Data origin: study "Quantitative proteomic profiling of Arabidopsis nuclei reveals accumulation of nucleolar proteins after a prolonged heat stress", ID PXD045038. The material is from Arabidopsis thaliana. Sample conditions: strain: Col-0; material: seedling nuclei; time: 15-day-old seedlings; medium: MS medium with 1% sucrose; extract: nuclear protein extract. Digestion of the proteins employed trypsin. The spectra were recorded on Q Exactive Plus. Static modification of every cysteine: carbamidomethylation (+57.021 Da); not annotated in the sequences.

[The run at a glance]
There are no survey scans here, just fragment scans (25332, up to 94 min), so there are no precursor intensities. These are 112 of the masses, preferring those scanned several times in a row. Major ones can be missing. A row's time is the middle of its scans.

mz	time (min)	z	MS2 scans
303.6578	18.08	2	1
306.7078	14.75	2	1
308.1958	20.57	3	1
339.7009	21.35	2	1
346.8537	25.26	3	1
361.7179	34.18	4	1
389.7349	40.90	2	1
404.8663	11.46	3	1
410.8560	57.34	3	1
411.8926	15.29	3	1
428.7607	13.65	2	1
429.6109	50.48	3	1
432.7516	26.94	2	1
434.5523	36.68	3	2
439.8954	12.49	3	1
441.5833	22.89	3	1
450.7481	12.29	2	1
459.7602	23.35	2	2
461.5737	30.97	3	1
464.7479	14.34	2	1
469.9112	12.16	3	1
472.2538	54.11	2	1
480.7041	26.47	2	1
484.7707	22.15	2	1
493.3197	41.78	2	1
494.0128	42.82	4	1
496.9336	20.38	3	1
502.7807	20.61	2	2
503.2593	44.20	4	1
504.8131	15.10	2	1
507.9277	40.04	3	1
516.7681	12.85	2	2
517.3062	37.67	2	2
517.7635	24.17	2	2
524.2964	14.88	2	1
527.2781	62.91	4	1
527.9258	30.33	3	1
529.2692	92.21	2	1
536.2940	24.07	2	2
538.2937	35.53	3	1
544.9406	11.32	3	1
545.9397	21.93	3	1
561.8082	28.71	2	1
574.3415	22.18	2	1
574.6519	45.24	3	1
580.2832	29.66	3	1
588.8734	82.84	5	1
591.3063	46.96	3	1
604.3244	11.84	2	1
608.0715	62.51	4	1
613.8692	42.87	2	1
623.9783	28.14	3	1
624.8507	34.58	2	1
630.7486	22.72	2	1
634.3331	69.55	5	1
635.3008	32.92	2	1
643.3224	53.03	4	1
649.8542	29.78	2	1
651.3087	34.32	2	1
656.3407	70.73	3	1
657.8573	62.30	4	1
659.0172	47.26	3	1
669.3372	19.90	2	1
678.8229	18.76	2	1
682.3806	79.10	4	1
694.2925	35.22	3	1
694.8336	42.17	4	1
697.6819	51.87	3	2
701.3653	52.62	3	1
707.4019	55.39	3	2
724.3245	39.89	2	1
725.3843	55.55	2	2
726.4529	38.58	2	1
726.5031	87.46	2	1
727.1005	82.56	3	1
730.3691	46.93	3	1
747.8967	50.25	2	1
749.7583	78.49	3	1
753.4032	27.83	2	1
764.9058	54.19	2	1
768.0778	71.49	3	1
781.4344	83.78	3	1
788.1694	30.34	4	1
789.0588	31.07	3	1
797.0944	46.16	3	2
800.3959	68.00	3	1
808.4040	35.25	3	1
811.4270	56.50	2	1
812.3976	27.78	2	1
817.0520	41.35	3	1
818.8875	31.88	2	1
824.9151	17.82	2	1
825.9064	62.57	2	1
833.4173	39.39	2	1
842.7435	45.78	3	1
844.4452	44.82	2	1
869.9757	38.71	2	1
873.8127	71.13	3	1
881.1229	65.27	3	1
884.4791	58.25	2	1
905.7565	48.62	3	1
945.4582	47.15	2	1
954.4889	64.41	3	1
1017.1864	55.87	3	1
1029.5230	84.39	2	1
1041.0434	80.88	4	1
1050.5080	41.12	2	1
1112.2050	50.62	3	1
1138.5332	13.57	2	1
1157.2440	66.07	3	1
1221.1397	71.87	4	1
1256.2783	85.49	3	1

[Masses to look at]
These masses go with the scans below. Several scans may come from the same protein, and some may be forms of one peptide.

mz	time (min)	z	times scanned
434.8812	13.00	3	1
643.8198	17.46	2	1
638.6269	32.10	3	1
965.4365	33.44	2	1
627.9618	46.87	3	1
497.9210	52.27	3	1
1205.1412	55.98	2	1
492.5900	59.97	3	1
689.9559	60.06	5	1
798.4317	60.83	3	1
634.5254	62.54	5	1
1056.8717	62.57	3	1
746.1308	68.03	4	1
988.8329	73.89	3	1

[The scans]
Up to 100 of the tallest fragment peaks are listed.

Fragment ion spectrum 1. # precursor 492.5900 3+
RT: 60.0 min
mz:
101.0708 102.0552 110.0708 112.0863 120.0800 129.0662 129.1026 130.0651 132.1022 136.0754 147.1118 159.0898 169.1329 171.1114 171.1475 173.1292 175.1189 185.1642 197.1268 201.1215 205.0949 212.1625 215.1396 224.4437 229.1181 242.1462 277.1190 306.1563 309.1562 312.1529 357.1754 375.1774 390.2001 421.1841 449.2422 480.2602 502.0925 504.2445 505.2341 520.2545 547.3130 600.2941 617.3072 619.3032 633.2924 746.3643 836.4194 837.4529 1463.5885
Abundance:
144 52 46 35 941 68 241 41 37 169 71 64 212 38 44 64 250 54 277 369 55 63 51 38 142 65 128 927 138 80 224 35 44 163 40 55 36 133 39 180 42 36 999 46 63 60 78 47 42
Labelled peaks:
175.1189 y1
306.1563 y2
421.1841 y3
520.2545 y4
617.3072 y5
309.1562 y5++
229.1181 b2
357.1754 b3
504.2445 b4
633.2924 b5
746.3643 b6
201.1215 a2
169.1329 int. PV-CO
197.1268 int. PV
277.1190 int. FE
312.1529 int. PVD
390.2001 int. FEL
101.0708 imm(Q)
102.0552 imm(E)
112.0863 imm(R-NH3)
120.0800 imm(F)
Peptide call: DLQFELIPVDMR
Confidence: very high

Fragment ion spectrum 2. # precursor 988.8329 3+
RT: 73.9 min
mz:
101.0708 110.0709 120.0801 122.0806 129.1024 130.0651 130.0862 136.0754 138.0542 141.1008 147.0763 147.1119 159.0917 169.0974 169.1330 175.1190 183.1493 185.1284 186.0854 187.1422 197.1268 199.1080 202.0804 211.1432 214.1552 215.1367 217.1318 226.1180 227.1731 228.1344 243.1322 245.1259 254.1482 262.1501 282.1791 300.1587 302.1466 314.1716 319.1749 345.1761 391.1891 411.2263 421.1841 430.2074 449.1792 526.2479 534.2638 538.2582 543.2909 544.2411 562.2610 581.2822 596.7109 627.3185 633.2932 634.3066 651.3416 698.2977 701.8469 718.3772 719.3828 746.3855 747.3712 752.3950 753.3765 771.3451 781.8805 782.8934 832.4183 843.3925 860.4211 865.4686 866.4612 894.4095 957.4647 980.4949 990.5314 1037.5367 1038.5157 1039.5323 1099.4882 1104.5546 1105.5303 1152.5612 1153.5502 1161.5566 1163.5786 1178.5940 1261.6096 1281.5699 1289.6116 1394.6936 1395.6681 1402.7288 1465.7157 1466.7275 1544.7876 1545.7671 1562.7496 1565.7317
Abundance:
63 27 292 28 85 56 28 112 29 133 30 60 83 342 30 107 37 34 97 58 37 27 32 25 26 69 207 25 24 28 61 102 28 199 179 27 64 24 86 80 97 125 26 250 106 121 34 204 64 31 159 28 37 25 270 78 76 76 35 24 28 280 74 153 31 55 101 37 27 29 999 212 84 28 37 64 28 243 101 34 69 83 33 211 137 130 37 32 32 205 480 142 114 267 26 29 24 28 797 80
Labelled peaks:
175.1190 y1
262.1501 y2
391.1891 y3
538.2582 y4
651.3416 y5
752.3950 y6
865.4686 y7
980.4949 y8
1037.5367 y9
1152.5612 y10
1281.5699 y11
1394.6936 y12
1465.7157 y13
1562.7496 y14
781.8805 y14++
449.1792 b4
562.2610 b5
633.2932 b6
746.3855 b7
860.4211 b8
957.4647 b9
1104.5546 b10
1161.5566 b11
581.2822 b11++
1289.6116 b12
1402.7288 b13
701.8469 b13++
1395.6681 b26++
245.1259 y2-NH3
634.3066 y5-NH3
1544.7876 y14-H2O
1545.7671 y14-NH3
544.2411 b5-H2O
843.3925 b8-NH3
534.2638 a5
141.1008 int. PA-CO
169.0974 int. PA
183.1493 int. IP-CO
185.1284 int. LA
186.0854 int. GQ
187.1422 int. LT-CO
197.1268 int. LT-H2O
211.1432 int. IP
215.1367 int. LT
228.1344 int. LN
243.1322 int. LE
282.1791 int. IPA
302.1466 int. PFG
314.1716 int. ALE
430.2074 int. PFGQ
526.2479 int. PALED
543.2909 int. PFGQI
101.0708 imm(Q)
110.0709 imm(H)
120.0801 imm(F)
1466.7275 y13 isotope
Peptide call: [Gln->pyro-Glu]-QEAHLALNPFGQIPALEDGDLTLFESR
Confidence: very high

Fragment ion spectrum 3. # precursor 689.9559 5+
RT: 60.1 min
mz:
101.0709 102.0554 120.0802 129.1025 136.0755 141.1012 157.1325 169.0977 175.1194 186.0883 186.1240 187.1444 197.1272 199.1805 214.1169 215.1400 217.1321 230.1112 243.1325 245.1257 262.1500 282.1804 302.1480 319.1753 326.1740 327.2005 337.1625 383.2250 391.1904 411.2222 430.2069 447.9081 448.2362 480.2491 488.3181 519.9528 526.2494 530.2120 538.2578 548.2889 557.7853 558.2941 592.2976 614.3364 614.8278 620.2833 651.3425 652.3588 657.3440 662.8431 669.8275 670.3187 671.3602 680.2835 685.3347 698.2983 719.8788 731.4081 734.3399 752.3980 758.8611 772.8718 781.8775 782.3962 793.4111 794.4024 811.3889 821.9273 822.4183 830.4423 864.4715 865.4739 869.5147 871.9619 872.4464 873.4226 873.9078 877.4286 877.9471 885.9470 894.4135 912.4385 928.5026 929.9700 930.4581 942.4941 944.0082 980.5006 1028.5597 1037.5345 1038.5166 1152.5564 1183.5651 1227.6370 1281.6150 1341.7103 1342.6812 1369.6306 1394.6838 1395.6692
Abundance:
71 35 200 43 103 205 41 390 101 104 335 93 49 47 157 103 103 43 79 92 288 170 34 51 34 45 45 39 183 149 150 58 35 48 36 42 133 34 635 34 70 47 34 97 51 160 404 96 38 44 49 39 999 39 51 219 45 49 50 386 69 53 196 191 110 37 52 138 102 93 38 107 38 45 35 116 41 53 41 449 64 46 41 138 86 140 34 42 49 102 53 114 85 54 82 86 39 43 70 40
Relative to scan 2, this peptide measures about 481.27 Da heavier. The peaks in common include that scan's y5, y6, y7, y8, y9, y10, y12 and y14++. Moved by the same mass, divided by the ion's charge: that scan's b4 to 930.4581 (b9 here), b7 to 1227.6370 (b12 here), b8 to 1341.7103 (b13 here), b11++ to 821.9273 (b16++ here), b13++ to 942.4941 (b18++ here).
Labelled peaks:
175.1194 y1
262.1500 y2
391.1904 y3
538.2578 y4
651.3425 y5
326.1740 y5++
752.3980 y6
865.4739 y7
980.5006 y8
1037.5345 y9
1152.5564 y10
1281.6150 y11
1394.6838 y12
781.8775 y14++
337.1625 b4
930.4581 b9
557.7853 b11++
1227.6370 b12
614.3364 b12++
1341.7103 b13
671.3602 b13++
447.9081 b13+++
719.8788 b14++
480.2491 b14+++
793.4111 b15++
821.9273 b16++
548.2889 b16+++
885.9470 b17++
942.4941 b18++
245.1257 y2-NH3
772.8718 y14-H2O++
448.2362 b5-NH3
912.4385 b9-H2O
662.8431 b13-NH3++
877.4286 b17-NH3++
101.0709 a2
141.1012 int. PA-CO
169.0977 int. PA
186.0883 int. GQ
187.1444 int. LT-CO
197.1272 int. LT-H2O
215.1400 int. LT
243.1325 int. LE
282.1804 int. IPA
302.1480 int. PFG
411.2222 int. PALE
430.2069 int. PFGQ
526.2494 int. PALED
102.0554 imm(E)
120.0802 imm(F)
Peptide call: AGAHKQEAHLALNPFGQIPALEDGDLTLFESR
Confidence: very high

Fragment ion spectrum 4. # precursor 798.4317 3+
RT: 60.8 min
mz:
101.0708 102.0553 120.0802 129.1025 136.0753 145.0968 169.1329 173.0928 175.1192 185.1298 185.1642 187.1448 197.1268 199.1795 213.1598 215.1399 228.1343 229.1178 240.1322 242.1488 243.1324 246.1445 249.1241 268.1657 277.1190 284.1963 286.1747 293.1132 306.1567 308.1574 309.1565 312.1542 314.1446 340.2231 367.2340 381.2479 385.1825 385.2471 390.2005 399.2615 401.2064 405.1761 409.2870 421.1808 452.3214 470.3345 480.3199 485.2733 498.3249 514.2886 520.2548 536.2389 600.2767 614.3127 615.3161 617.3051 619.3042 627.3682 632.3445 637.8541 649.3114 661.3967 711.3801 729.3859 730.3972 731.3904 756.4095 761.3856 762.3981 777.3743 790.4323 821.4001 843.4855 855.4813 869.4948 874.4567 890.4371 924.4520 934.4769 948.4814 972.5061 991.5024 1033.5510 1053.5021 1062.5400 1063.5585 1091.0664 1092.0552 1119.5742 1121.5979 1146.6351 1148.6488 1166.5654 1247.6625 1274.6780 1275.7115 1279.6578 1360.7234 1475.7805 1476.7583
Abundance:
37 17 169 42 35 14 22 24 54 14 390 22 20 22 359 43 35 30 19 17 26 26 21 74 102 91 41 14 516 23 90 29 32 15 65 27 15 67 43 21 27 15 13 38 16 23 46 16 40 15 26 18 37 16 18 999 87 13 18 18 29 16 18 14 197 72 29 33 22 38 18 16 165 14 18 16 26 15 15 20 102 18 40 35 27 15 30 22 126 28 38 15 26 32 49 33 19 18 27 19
Against scan 1, the neutral mass is about 917.53 Da heavier. Shared peaks include that scan's y1, y2, y3, y4, y5 and y5++. Shifted by that mass: that scan's b2 to 1146.6351 (b10 here), b3 to 1274.6780 (b11 here).
Labelled peaks:
175.1192 y1
306.1567 y2
421.1808 y3
520.2548 y4
617.3051 y5
309.1565 y5++
730.3972 y6
843.4855 y7
972.5061 y8
1119.5742 y9
1247.6625 y10
1360.7234 y11
1475.7805 y12
948.4814 y15++
1091.0664 y18++
213.1598 b2
284.1963 b3
385.2471 b4
498.3249 b5
661.3967 b6
790.4323 b7
1033.5510 b9
1146.6351 b10
1274.6780 b11
637.8541 b11++
711.3801 b12++
600.2767 y5-NH3
615.3161 y10-H2O++
729.3859 y12-H2O++
367.2340 b4-H2O
480.3199 b5-H2O
185.1642 a2
470.3345 a5
145.0968 int. AT-CO
169.1329 int. PV-CO
173.0928 int. AT
185.1298 int. LA
187.1448 int. TL-CO
197.1268 int. PV
215.1399 int. TL
229.1178 int. DL
242.1488 int. LQ
243.1324 int. EL
249.1241 int. FE-CO
268.1657 int. LAT-H2O
277.1190 int. FE
286.1747 int. LAT
293.1132 int. YE
312.1542 int. PVD
390.2005 int. FEL
399.2615 int. LATL
405.1761 int. QFE
485.2733 int. KDLQ
101.0708 imm(Q)
102.0553 imm(E)
120.0802 imm(F)
136.0753 imm(Y)
Peptide call: VLATLYEKDLQFELIPVDMR
Confidence: very high

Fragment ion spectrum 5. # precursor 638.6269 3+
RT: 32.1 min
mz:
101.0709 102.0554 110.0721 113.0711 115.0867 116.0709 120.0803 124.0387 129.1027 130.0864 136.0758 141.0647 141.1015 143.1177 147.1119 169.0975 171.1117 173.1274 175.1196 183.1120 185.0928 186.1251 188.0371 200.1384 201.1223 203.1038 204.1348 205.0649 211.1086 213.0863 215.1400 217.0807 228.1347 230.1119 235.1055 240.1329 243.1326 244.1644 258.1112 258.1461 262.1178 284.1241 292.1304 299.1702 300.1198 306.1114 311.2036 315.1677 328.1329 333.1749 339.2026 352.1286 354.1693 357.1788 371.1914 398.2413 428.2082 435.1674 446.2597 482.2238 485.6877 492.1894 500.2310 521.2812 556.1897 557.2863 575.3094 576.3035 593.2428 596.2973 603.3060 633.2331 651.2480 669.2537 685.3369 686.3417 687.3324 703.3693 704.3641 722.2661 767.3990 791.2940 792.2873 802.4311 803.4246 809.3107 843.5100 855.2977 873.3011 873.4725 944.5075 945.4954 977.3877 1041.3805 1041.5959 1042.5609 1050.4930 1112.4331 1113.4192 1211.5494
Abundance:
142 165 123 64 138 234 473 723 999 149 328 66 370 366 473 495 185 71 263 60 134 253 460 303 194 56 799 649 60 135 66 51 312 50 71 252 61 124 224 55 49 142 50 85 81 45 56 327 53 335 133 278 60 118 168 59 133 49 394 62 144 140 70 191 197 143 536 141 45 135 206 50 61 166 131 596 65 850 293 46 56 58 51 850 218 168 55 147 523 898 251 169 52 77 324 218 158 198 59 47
Labelled peaks:
147.1119 y1
204.1348 y2
333.1749 y3
446.2597 y4
575.3094 y5
703.3693 y6
802.4311 y7
873.4725 y8
944.5075 y9
521.2812 y10++
205.0649 b2
352.1286 b3
556.1897 b5
873.3011 b8
1112.4331 b11
129.1027 y1-H2O
130.0864 y1-NH3
186.1251 y2-H2O
315.1677 y3-H2O
557.2863 y5-H2O
686.3417 y6-NH3
141.0647 b2-CH4SO
492.1894 b5-CH4SO
593.2428 b6-CH4SO
809.3107 b8-CH4SO
855.2977 b8-H2O
141.1015 int. PA-CO
143.1177 int. AV-CO
169.0975 int. PA
171.1117 int. AV
185.0928 int. DP-CO
200.1384 int. VQ-CO
203.1038 int. TT
213.0863 int. DP
215.1400 int. EL-CO
217.0807 int. TD
228.1347 int. VQ
240.1329 int. PAA
243.1326 int. EL
284.1241 int. DPA
299.1702 int. AVQ
306.1114 int. GM[Oxidation]T
339.2026 int. PAAV
357.1788 int. VQE
371.1914 int. QEL
101.0709 imm(Q)
102.0554 imm(E)
120.0803 imm(F)
Peptide call: GM[Oxidation]FGM[Oxidation]TTDPAAVQELEGK
Confidence: very high

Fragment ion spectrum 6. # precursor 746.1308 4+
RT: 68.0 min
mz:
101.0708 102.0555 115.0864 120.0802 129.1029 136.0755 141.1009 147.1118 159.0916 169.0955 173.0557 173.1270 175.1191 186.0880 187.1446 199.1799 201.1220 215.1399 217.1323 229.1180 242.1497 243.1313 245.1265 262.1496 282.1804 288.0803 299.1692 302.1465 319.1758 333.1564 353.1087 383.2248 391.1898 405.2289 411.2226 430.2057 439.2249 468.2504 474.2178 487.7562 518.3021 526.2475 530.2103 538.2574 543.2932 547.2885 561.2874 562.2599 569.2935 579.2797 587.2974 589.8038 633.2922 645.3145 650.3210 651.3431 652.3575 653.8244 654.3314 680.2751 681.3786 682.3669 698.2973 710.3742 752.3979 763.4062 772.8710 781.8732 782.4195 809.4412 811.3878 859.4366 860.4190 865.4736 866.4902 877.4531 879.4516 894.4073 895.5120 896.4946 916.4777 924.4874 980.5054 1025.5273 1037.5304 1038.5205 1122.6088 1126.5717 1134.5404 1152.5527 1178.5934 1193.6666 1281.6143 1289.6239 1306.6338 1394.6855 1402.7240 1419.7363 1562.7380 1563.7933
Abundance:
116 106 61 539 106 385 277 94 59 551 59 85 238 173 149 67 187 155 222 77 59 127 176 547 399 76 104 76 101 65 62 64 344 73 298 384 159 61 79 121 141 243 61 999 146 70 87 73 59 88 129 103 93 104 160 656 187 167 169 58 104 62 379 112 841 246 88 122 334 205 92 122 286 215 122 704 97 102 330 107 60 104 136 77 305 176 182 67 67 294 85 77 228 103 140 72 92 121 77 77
Against scan 2, this peptide measures about 17.02 Da heavier. The peaks in common include scan 2's y5, y6, y7, y8, y9, y10, y12 and y14++. Moved by the same mass: that scan's b5 to 579.2797, b6 to 650.3210, b7 to 763.4062, b8 to 877.4531, b11 to 1178.5934.
Labelled peaks:
175.1191 y1
262.1496 y2
391.1898 y3
538.2574 y4
651.3431 y5
752.3979 y6
865.4736 y7
980.5054 y8
1037.5304 y9
1152.5527 y10
1281.6143 y11
1394.6855 y12
781.8732 y14++
579.2797 b5
650.3210 b6
763.4062 b7
877.4531 b8
439.2249 b8++
487.7562 b9++
561.2874 b10++
1178.5934 b11
589.8038 b11++
1306.6338 b12
653.8244 b12++
1419.7363 b13
710.3742 b13++
245.1265 y2-NH3
1134.5404 y10-H2O
772.8710 y14-H2O++
562.2599 b5-NH3
633.2922 b6-NH3
859.4366 b8-H2O
860.4190 b8-NH3
1289.6239 b12-NH3
645.3145 b12-NH3++
1402.7240 b13-NH3
101.0708 a1
141.1009 int. PA-CO
169.0955 int. PA
173.0557 int. DG
186.0880 int. GQ
187.1446 int. LT-CO
201.1220 int. DL-CO
215.1399 int. LT
229.1180 int. DL
242.1497 int. QI
243.1313 int. LE
282.1804 int. IPA
288.0803 int. DGD
299.1692 int. ALN
302.1465 int. PFG
333.1564 int. FGQ
411.2226 int. PALE
430.2057 int. PFGQ
526.2475 int. PALED
543.2932 int. PFGQI
102.0555 imm(E)
120.0802 imm(F)
654.3314 b12++ isotope
Peptide call: QEAHLALNPFGQIPALEDGDLTLFESR
Confidence: very high

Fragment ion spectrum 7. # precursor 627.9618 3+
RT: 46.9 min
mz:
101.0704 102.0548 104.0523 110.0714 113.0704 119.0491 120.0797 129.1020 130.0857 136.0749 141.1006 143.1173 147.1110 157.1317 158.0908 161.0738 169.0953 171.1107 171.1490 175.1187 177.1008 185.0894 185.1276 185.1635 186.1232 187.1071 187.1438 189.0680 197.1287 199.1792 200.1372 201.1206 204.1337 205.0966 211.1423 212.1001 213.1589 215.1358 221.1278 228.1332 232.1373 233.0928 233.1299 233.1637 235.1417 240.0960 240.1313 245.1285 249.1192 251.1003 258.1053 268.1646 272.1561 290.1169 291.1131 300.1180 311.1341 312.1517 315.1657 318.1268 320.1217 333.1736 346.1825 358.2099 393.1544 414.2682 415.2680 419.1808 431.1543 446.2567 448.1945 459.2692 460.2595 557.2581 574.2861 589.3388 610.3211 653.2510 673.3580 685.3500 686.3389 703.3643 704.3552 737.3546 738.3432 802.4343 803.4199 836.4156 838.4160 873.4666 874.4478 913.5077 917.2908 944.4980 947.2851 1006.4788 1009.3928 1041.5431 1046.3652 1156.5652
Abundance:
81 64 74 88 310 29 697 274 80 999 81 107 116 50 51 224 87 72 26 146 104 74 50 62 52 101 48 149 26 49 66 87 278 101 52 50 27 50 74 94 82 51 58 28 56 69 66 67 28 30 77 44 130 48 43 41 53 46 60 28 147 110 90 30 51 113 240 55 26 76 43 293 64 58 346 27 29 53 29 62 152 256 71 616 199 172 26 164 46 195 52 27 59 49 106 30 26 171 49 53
Against scan 5, the neutral mass is about 32.00 Da lighter. The peaks in common include that scan's y1, y2, y3, y4, y6, y7, y8 and y9.
Labelled peaks:
147.1110 y1
204.1337 y2
333.1736 y3
446.2567 y4
703.3643 y6
802.4343 y7
873.4666 y8
944.4980 y9
1041.5431 y10
1156.5652 y11
189.0680 b2
393.1544 b4
1009.3928 b10
129.1020 y1-H2O
130.0857 y1-NH3
186.1232 y2-H2O
187.1071 y2-NH3
315.1657 y3-H2O
685.3500 y6-H2O
686.3389 y6-NH3
838.4160 y16-H2O++
318.1268 b3-H2O
161.0738 a2
240.1313 int. PAA
290.1169 int. GMT
101.0704 imm(Q)
102.0548 imm(E)
104.0523 imm(M)
120.0797 imm(F)
Peptide call: GMFGMTTDPAAVQELEGK
Confidence: very high

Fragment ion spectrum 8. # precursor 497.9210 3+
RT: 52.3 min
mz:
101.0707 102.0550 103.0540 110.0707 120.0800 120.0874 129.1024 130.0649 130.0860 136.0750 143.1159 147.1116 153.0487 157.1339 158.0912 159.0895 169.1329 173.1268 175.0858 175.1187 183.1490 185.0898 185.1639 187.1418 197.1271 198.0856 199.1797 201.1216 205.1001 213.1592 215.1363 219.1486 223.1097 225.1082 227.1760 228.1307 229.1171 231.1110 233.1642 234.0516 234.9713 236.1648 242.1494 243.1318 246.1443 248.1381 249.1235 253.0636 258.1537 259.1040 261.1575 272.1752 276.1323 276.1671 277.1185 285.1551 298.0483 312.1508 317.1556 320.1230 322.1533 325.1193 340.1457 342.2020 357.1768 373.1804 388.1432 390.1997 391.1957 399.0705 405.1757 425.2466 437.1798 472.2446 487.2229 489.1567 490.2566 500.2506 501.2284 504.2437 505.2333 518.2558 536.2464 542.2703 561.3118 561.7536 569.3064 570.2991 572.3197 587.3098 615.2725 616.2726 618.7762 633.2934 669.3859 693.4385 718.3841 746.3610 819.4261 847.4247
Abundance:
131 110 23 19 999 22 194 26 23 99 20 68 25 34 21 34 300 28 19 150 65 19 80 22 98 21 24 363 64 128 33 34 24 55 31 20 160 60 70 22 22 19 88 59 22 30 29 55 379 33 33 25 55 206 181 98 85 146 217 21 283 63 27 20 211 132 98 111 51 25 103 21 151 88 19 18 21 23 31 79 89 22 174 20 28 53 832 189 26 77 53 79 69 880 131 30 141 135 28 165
Relative to scan 1, this peptide measures about 15.99 Da heavier. The peaks in common include scan 1's b2, b3, b4, b5, b6 and y1. Shifted by that mass, divided by the ion's charge: scan 1's y2 to 322.1533, y3 to 437.1798, y4 to 536.2464, y5++ to 317.1556.
Labelled peaks:
175.1187 y1
322.1533 y2
437.1798 y3
536.2464 y4
317.1556 y5++
229.1171 b2
357.1768 b3
504.2437 b4
633.2934 b5
746.3610 b6
158.0912 y1-NH3
258.1537 y2-CH4SO
373.1804 y3-CH4SO
569.3064 y5-CH4SO
285.1551 y5-CH4SO++
340.1457 b3-NH3
487.2229 b4-NH3
615.2725 b5-H2O
201.1216 a2
390.1997 int. FEL
405.1757 int. QFE
518.2558 int. LQFE
101.0707 imm(Q)
102.0550 imm(E)
120.0800 imm(F)
Peptide call: DLQFELIPVDM[Oxidation]R
Confidence: very high

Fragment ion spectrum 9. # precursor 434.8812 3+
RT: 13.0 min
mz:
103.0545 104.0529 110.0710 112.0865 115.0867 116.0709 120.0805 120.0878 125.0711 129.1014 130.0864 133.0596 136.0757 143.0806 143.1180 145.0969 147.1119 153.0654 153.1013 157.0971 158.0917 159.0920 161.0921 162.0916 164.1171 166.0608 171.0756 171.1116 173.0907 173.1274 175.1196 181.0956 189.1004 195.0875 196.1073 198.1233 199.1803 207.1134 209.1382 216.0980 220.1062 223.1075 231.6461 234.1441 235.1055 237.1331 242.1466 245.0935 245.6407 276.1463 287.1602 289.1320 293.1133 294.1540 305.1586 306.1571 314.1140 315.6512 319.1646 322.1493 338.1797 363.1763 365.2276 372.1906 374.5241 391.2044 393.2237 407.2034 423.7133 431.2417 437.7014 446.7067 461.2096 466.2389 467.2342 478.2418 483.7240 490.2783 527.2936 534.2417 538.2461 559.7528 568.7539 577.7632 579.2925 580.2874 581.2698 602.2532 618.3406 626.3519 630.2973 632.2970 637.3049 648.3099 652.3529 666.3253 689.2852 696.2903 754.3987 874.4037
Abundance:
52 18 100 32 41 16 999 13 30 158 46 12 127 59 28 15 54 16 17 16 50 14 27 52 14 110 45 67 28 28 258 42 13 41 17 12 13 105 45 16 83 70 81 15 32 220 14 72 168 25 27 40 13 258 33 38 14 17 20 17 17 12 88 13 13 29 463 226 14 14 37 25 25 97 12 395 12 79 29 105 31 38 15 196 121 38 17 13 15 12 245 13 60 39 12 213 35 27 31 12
Labelled peaks:
175.1196 y1
306.1571 y2
407.2034 y3
478.2418 y4
579.2925 y5
666.3253 y6
237.1331 b2
294.1540 b3
393.2237 b4
490.2783 b5
245.6407 b5++
637.3049 b6
319.1646 b6++
158.0917 y1-NH3
289.1320 y2-NH3
461.2096 y4-NH3
648.3099 y6-H2O
446.7067 y8-H2O++
276.1463 b3-H2O
209.1382 a2
365.2276 a4
129.1014 int. GV-CO
145.0969 int. TA-CO
157.0971 int. GV
173.0907 int. TA
195.0875 int. HG
245.0935 int. PM[Oxidation]
391.2044 int. HGVP
104.0529 imm(M)
110.0710 imm(H)
112.0865 imm(R-NH3)
Peptide call: VHGVPM[Oxidation]STATMR
Confidence: very high

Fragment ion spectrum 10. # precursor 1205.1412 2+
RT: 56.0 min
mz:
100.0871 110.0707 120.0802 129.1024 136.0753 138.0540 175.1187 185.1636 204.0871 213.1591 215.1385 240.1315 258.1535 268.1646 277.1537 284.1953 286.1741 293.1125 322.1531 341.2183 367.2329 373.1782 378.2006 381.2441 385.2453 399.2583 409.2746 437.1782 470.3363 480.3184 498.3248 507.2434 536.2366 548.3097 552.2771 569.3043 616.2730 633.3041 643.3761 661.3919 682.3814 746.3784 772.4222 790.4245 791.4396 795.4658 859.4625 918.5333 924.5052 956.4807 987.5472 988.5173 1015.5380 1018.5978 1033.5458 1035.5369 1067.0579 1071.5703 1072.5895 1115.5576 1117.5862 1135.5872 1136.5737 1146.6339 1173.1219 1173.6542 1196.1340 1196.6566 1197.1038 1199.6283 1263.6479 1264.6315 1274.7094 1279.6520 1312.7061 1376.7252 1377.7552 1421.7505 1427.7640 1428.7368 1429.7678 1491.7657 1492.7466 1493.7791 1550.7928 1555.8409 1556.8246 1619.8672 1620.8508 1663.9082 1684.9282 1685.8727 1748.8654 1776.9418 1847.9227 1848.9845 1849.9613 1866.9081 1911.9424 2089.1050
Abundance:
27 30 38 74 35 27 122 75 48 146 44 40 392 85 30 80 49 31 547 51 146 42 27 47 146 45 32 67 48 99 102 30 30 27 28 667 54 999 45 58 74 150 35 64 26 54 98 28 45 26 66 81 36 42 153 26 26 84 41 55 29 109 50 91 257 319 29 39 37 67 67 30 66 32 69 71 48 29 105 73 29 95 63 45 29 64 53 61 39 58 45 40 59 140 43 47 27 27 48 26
Compared with scan 4, this peptide measures about 15.99 Da heavier. Recurring here: scan 4's b3, b4, b5, b6, b7, b9, b10 and y1. Moved by the same mass: scan 4's y2 to 322.1531, y3 to 437.1782, y5 to 633.3041, y6 to 746.3784, y7 to 859.4625.
Labelled peaks:
175.1187 y1
322.1531 y2
437.1782 y3
633.3041 y5
746.3784 y6
859.4625 y7
988.5173 y8
1135.5872 y9
1263.6479 y10
1376.7252 y11
1491.7657 y12
1619.8672 y13
1748.8654 y14
1911.9424 y15
956.4807 y15++
213.1591 b2
284.1953 b3
385.2453 b4
498.3248 b5
661.3919 b6
790.4245 b7
918.5333 b8
1033.5458 b9
1146.6339 b10
1274.7094 b11
1421.7505 b12
1550.7928 b13
1663.9082 b14
258.1535 y2-CH4SO
569.3043 y5-CH4SO
616.2730 y5-NH3
795.4658 y7-CH4SO
1117.5862 y9-H2O
1555.8409 y13-CH4SO
367.2329 b4-H2O
480.3184 b5-H2O
643.3761 b6-H2O
772.4222 b7-H2O
1015.5380 b9-H2O
185.1636 a2
470.3363 a5
1196.1340 p-H2O++
215.1385 int. TL
268.1646 int. LAT-H2O
277.1537 int. LY
286.1741 int. LAT
293.1125 int. YE
378.2006 int. TLY
399.2583 int. LATL
507.2434 int. TLYE
536.2366 int. YEKD
120.0802 imm(F)
136.0753 imm(Y)
Peptide call: VLATLYEKDLQFELIPVDM[Oxidation]R
Confidence: very high

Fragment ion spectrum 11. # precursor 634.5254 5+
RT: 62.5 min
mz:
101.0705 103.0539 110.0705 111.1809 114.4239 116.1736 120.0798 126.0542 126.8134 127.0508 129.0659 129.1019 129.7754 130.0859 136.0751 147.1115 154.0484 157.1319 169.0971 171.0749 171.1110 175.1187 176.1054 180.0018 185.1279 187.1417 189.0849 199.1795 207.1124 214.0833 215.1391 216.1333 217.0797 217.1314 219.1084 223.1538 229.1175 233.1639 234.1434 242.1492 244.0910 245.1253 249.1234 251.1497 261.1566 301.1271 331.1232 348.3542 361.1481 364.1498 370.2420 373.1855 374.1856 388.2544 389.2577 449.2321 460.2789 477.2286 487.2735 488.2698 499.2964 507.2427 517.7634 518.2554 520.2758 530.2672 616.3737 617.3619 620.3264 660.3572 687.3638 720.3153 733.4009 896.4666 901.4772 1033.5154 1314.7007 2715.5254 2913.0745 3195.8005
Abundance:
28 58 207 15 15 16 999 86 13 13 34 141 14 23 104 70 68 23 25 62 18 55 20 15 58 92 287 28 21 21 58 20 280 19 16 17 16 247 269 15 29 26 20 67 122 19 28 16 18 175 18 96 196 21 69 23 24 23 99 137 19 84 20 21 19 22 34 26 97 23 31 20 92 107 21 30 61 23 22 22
Labelled peaks:
147.1115 y1
234.1434 y2
507.2427 y5
620.3264 y6
733.4009 y7
896.4666 y8
1033.5154 y9
1314.7007 y12
217.0797 b2
364.1498 b3
477.2286 b4
720.3153 b7
129.1019 y1-H2O
130.0859 y1-NH3
216.1333 y2-H2O
530.2672 b5-H2O
189.0849 a2
101.0705 int. AG-CO
129.0659 int. AG
157.1319 int. LA-CO
169.0971 int. PA
171.1110 int. LG
185.1279 int. LA
187.1417 int. TL-CO
215.1391 int. TL
223.1538 int. LH-CO
229.1175 int. DL
233.1639 int. FL-CO
242.1492 int. LAG
244.0910 int. AGD
249.1234 int. FT
251.1497 int. LH
261.1566 int. FL
301.1271 int. HY
331.1232 int. AGDS
110.0705 imm(H)
120.0798 imm(F)
136.0751 imm(Y)
Peptide call: SEFLAGDSFTLADLHHLPAIHYLLGTDSK
Confidence: high

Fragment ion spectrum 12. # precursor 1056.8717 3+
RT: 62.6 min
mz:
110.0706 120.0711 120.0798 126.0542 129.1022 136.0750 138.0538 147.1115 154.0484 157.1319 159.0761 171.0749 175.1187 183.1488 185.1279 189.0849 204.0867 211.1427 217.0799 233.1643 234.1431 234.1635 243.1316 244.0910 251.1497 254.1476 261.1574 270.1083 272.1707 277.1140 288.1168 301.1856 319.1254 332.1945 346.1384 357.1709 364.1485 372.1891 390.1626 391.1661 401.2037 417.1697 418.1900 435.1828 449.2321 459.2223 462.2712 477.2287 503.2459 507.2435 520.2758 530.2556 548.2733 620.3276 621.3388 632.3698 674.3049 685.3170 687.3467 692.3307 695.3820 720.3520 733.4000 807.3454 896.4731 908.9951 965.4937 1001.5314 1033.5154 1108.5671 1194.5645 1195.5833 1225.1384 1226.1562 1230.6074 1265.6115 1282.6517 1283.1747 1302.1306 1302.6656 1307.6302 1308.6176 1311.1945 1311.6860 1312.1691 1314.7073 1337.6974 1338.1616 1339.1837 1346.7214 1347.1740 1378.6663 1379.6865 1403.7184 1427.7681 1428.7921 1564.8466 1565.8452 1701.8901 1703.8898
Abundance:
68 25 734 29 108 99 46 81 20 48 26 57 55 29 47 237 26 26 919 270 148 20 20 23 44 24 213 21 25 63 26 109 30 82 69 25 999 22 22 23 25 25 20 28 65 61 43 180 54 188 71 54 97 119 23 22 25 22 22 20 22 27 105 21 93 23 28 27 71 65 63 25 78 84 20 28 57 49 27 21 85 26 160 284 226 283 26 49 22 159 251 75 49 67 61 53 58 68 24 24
The same neutral mass as scan 11, at another charge and at about the same time. Shared peaks include that scan's y1, y2, y5, y6, y7, y8, y9 and y12.
Labelled peaks:
147.1115 y1
234.1431 y2
507.2435 y5
620.3276 y6
733.4000 y7
896.4731 y8
1033.5154 y9
1314.7073 y12
1427.7681 y13
1564.8466 y14
1701.8901 y15
965.4937 y17++
1225.1384 y22++
1282.6517 y23++
1311.1945 y24++
217.0799 b2
364.1485 b3
477.2287 b4
548.2733 b5
807.3454 b8
129.1022 y1-H2O
1302.1306 y24-H2O++
1302.6656 y24-NH3++
1337.6974 y25-H2O++
1338.1616 y25-NH3++
346.1384 b3-H2O
459.2223 b4-H2O
530.2556 b5-H2O
189.0849 a2
520.2758 a5
157.1319 int. LA-CO
159.0761 int. GT
183.1488 int. LP-CO
185.1279 int. LA
211.1427 int. LP
233.1643 int. FL-CO
244.0910 int. AGD
251.1497 int. LH
261.1574 int. FL
277.1140 int. EF
332.1945 int. FLA
695.3820 int. PAIHYL
110.0706 imm(H)
120.0798 imm(F)
136.0750 imm(Y)
1311.6860 y24++ isotope
1565.8452 y14 isotope
Peptide call: SEFLAGDSFTLADLHHLPAIHYLLGTDSK
Confidence: very high

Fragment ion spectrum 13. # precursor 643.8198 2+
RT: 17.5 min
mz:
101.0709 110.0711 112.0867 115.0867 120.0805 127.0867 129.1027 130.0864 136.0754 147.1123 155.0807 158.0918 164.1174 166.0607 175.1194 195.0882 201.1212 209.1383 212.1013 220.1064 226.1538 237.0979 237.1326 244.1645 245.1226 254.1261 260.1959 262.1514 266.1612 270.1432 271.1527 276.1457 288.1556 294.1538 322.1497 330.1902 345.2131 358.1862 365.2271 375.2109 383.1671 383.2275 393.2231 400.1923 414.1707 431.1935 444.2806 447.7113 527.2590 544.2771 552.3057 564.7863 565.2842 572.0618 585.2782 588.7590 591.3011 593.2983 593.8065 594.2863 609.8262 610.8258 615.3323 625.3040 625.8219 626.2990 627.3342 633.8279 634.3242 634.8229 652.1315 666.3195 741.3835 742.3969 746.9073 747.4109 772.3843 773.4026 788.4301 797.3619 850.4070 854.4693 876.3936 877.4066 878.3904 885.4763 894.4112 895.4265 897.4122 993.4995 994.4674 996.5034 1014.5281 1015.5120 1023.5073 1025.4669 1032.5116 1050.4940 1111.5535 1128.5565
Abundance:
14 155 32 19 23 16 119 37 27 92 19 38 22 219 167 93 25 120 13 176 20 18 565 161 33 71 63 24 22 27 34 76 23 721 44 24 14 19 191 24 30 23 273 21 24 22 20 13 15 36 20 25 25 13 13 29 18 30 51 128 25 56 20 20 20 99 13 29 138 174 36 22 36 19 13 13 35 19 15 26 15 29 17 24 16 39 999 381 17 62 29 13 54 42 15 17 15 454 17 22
Relative to scan 9, the neutral mass is about 16.00 Da lighter. The peaks in common include that scan's b2, b3, b4, y1 and y6.
Labelled peaks:
175.1194 y1
666.3195 y6
797.3619 y7
894.4112 y8
447.7113 y8++
993.4995 y9
1050.4940 y10
594.2863 y11++
237.1326 b2
294.1538 b3
393.2231 b4
158.0918 y1-NH3
876.3936 y8-H2O
1032.5116 y10-H2O
585.2782 y11-H2O++
276.1457 b3-H2O
375.2109 b4-H2O
209.1383 a2
266.1612 a3
365.2271 a4
634.8229 p-H2O++
195.0882 int. HG
110.0711 imm(H)
112.0867 imm(R-NH3)
Peptide call: VHGVPMSTATMR
Confidence: very high

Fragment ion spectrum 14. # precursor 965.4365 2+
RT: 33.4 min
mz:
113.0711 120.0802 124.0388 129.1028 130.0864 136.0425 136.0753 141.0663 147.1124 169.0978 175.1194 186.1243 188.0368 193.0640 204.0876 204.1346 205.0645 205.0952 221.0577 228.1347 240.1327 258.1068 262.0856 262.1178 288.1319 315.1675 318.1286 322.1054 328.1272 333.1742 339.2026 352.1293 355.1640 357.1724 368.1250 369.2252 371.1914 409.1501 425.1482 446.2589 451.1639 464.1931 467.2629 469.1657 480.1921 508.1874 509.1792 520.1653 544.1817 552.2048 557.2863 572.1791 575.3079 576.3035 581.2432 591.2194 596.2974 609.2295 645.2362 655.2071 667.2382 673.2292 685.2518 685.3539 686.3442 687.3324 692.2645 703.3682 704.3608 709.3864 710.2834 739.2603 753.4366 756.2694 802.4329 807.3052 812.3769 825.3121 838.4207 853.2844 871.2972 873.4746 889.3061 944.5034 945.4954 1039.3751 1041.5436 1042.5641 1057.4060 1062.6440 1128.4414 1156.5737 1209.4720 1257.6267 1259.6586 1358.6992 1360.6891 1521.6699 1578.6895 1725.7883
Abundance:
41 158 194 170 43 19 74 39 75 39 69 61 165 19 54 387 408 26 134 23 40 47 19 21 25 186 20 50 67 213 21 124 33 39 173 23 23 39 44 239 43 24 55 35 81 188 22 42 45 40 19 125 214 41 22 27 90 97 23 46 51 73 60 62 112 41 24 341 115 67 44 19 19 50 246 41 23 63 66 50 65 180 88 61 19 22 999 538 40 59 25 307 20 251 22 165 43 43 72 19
Compared with scan 5, the neutral mass is about 16.00 Da heavier. The peaks in common include that scan's y2, y3, y4, y5, y6, y7, y8 and y9. Moved by the same mass: that scan's b5 to 572.1791, b8 to 889.3061, b11 to 1128.4414.
Labelled peaks:
147.1124 y1
204.1346 y2
333.1742 y3
446.2589 y4
575.3079 y5
703.3682 y6
802.4329 y7
873.4746 y8
944.5034 y9
1041.5436 y10
1156.5737 y11
1257.6267 y12
1358.6992 y13
1725.7883 y16
205.0645 b2
352.1293 b3
409.1501 b4
572.1791 b5
673.2292 b6
889.3061 b8
1057.4060 b10
1128.4414 b11
129.1028 y1-H2O
130.0864 y1-NH3
186.1243 y2-H2O
315.1675 y3-H2O
557.2863 y5-H2O
685.3539 y6-H2O
686.3442 y6-NH3
141.0663 b2-CH4SO
288.1319 b3-CH4SO
508.1874 b5-CH4SO
609.2295 b6-CH4SO
710.2834 b7-CH4SO
756.2694 b7-H2O
825.3121 b8-CH4SO
871.2972 b8-H2O
1039.3751 b10-H2O
1209.4720 b12-H2O
645.2362 a6
169.0978 int. PA
193.0640 int. GM[Dioxidation]-CO
205.0952 int. FG
221.0577 int. GM[Dioxidation]
228.1347 int. VQ
240.1327 int. PAA
258.1068 int. QE
318.1286 int. TTD
322.1054 int. GM[Dioxidation]T
339.2026 int. PAAV
368.1250 int. FGM[Dioxidation]
371.1914 int. QEL
467.2629 int. PAAVQ
120.0802 imm(F)
Peptide call: GM[Oxidation]FGM[Dioxidation]TTDPAAVQELEGK
Confidence: high

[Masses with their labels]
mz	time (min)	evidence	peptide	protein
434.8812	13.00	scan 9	VHGVPM[Oxidation]STATMR	GSTF8
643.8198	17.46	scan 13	VHGVPMSTATMR	GSTF8
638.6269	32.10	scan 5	GM[Oxidation]FGM[Oxidation]TTDPAAVQELEGK	GSTF8
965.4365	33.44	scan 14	GM[Oxidation]FGM[Dioxidation]TTDPAAVQELEGK	GSTF8
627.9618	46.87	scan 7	GMFGMTTDPAAVQELEGK	GSTF8
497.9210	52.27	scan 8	DLQFELIPVDM[Oxidation]R	GSTF8
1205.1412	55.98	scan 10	VLATLYEKDLQFELIPVDM[Oxidation]R	GSTF8
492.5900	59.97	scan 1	DLQFELIPVDMR	GSTF8
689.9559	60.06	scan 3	AGAHKQEAHLALNPFGQIPALEDGDLTLFESR	GSTF8
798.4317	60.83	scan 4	VLATLYEKDLQFELIPVDMR	GSTF8
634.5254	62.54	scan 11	SEFLAGDSFTLADLHHLPAIHYLLGTDSK	GSTF8
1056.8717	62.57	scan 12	SEFLAGDSFTLADLHHLPAIHYLLGTDSK	GSTF8
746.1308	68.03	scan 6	QEAHLALNPFGQIPALEDGDLTLFESR	GSTF8
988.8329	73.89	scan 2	[Gln->pyro-Glu]-QEAHLALNPFGQIPALEDGDLTLFESR	GSTF8

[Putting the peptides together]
- Scans 1, 2, 3, 4, 5, 6, 7, 8, 9, 10, 11, 12, 13 and 14: 7 peptides of Glutathione S-transferase F8, chloroplastic (GSTF8, Q96266). These scans cover residues 54-117, 172-189 and 204-232 of its 263 residues.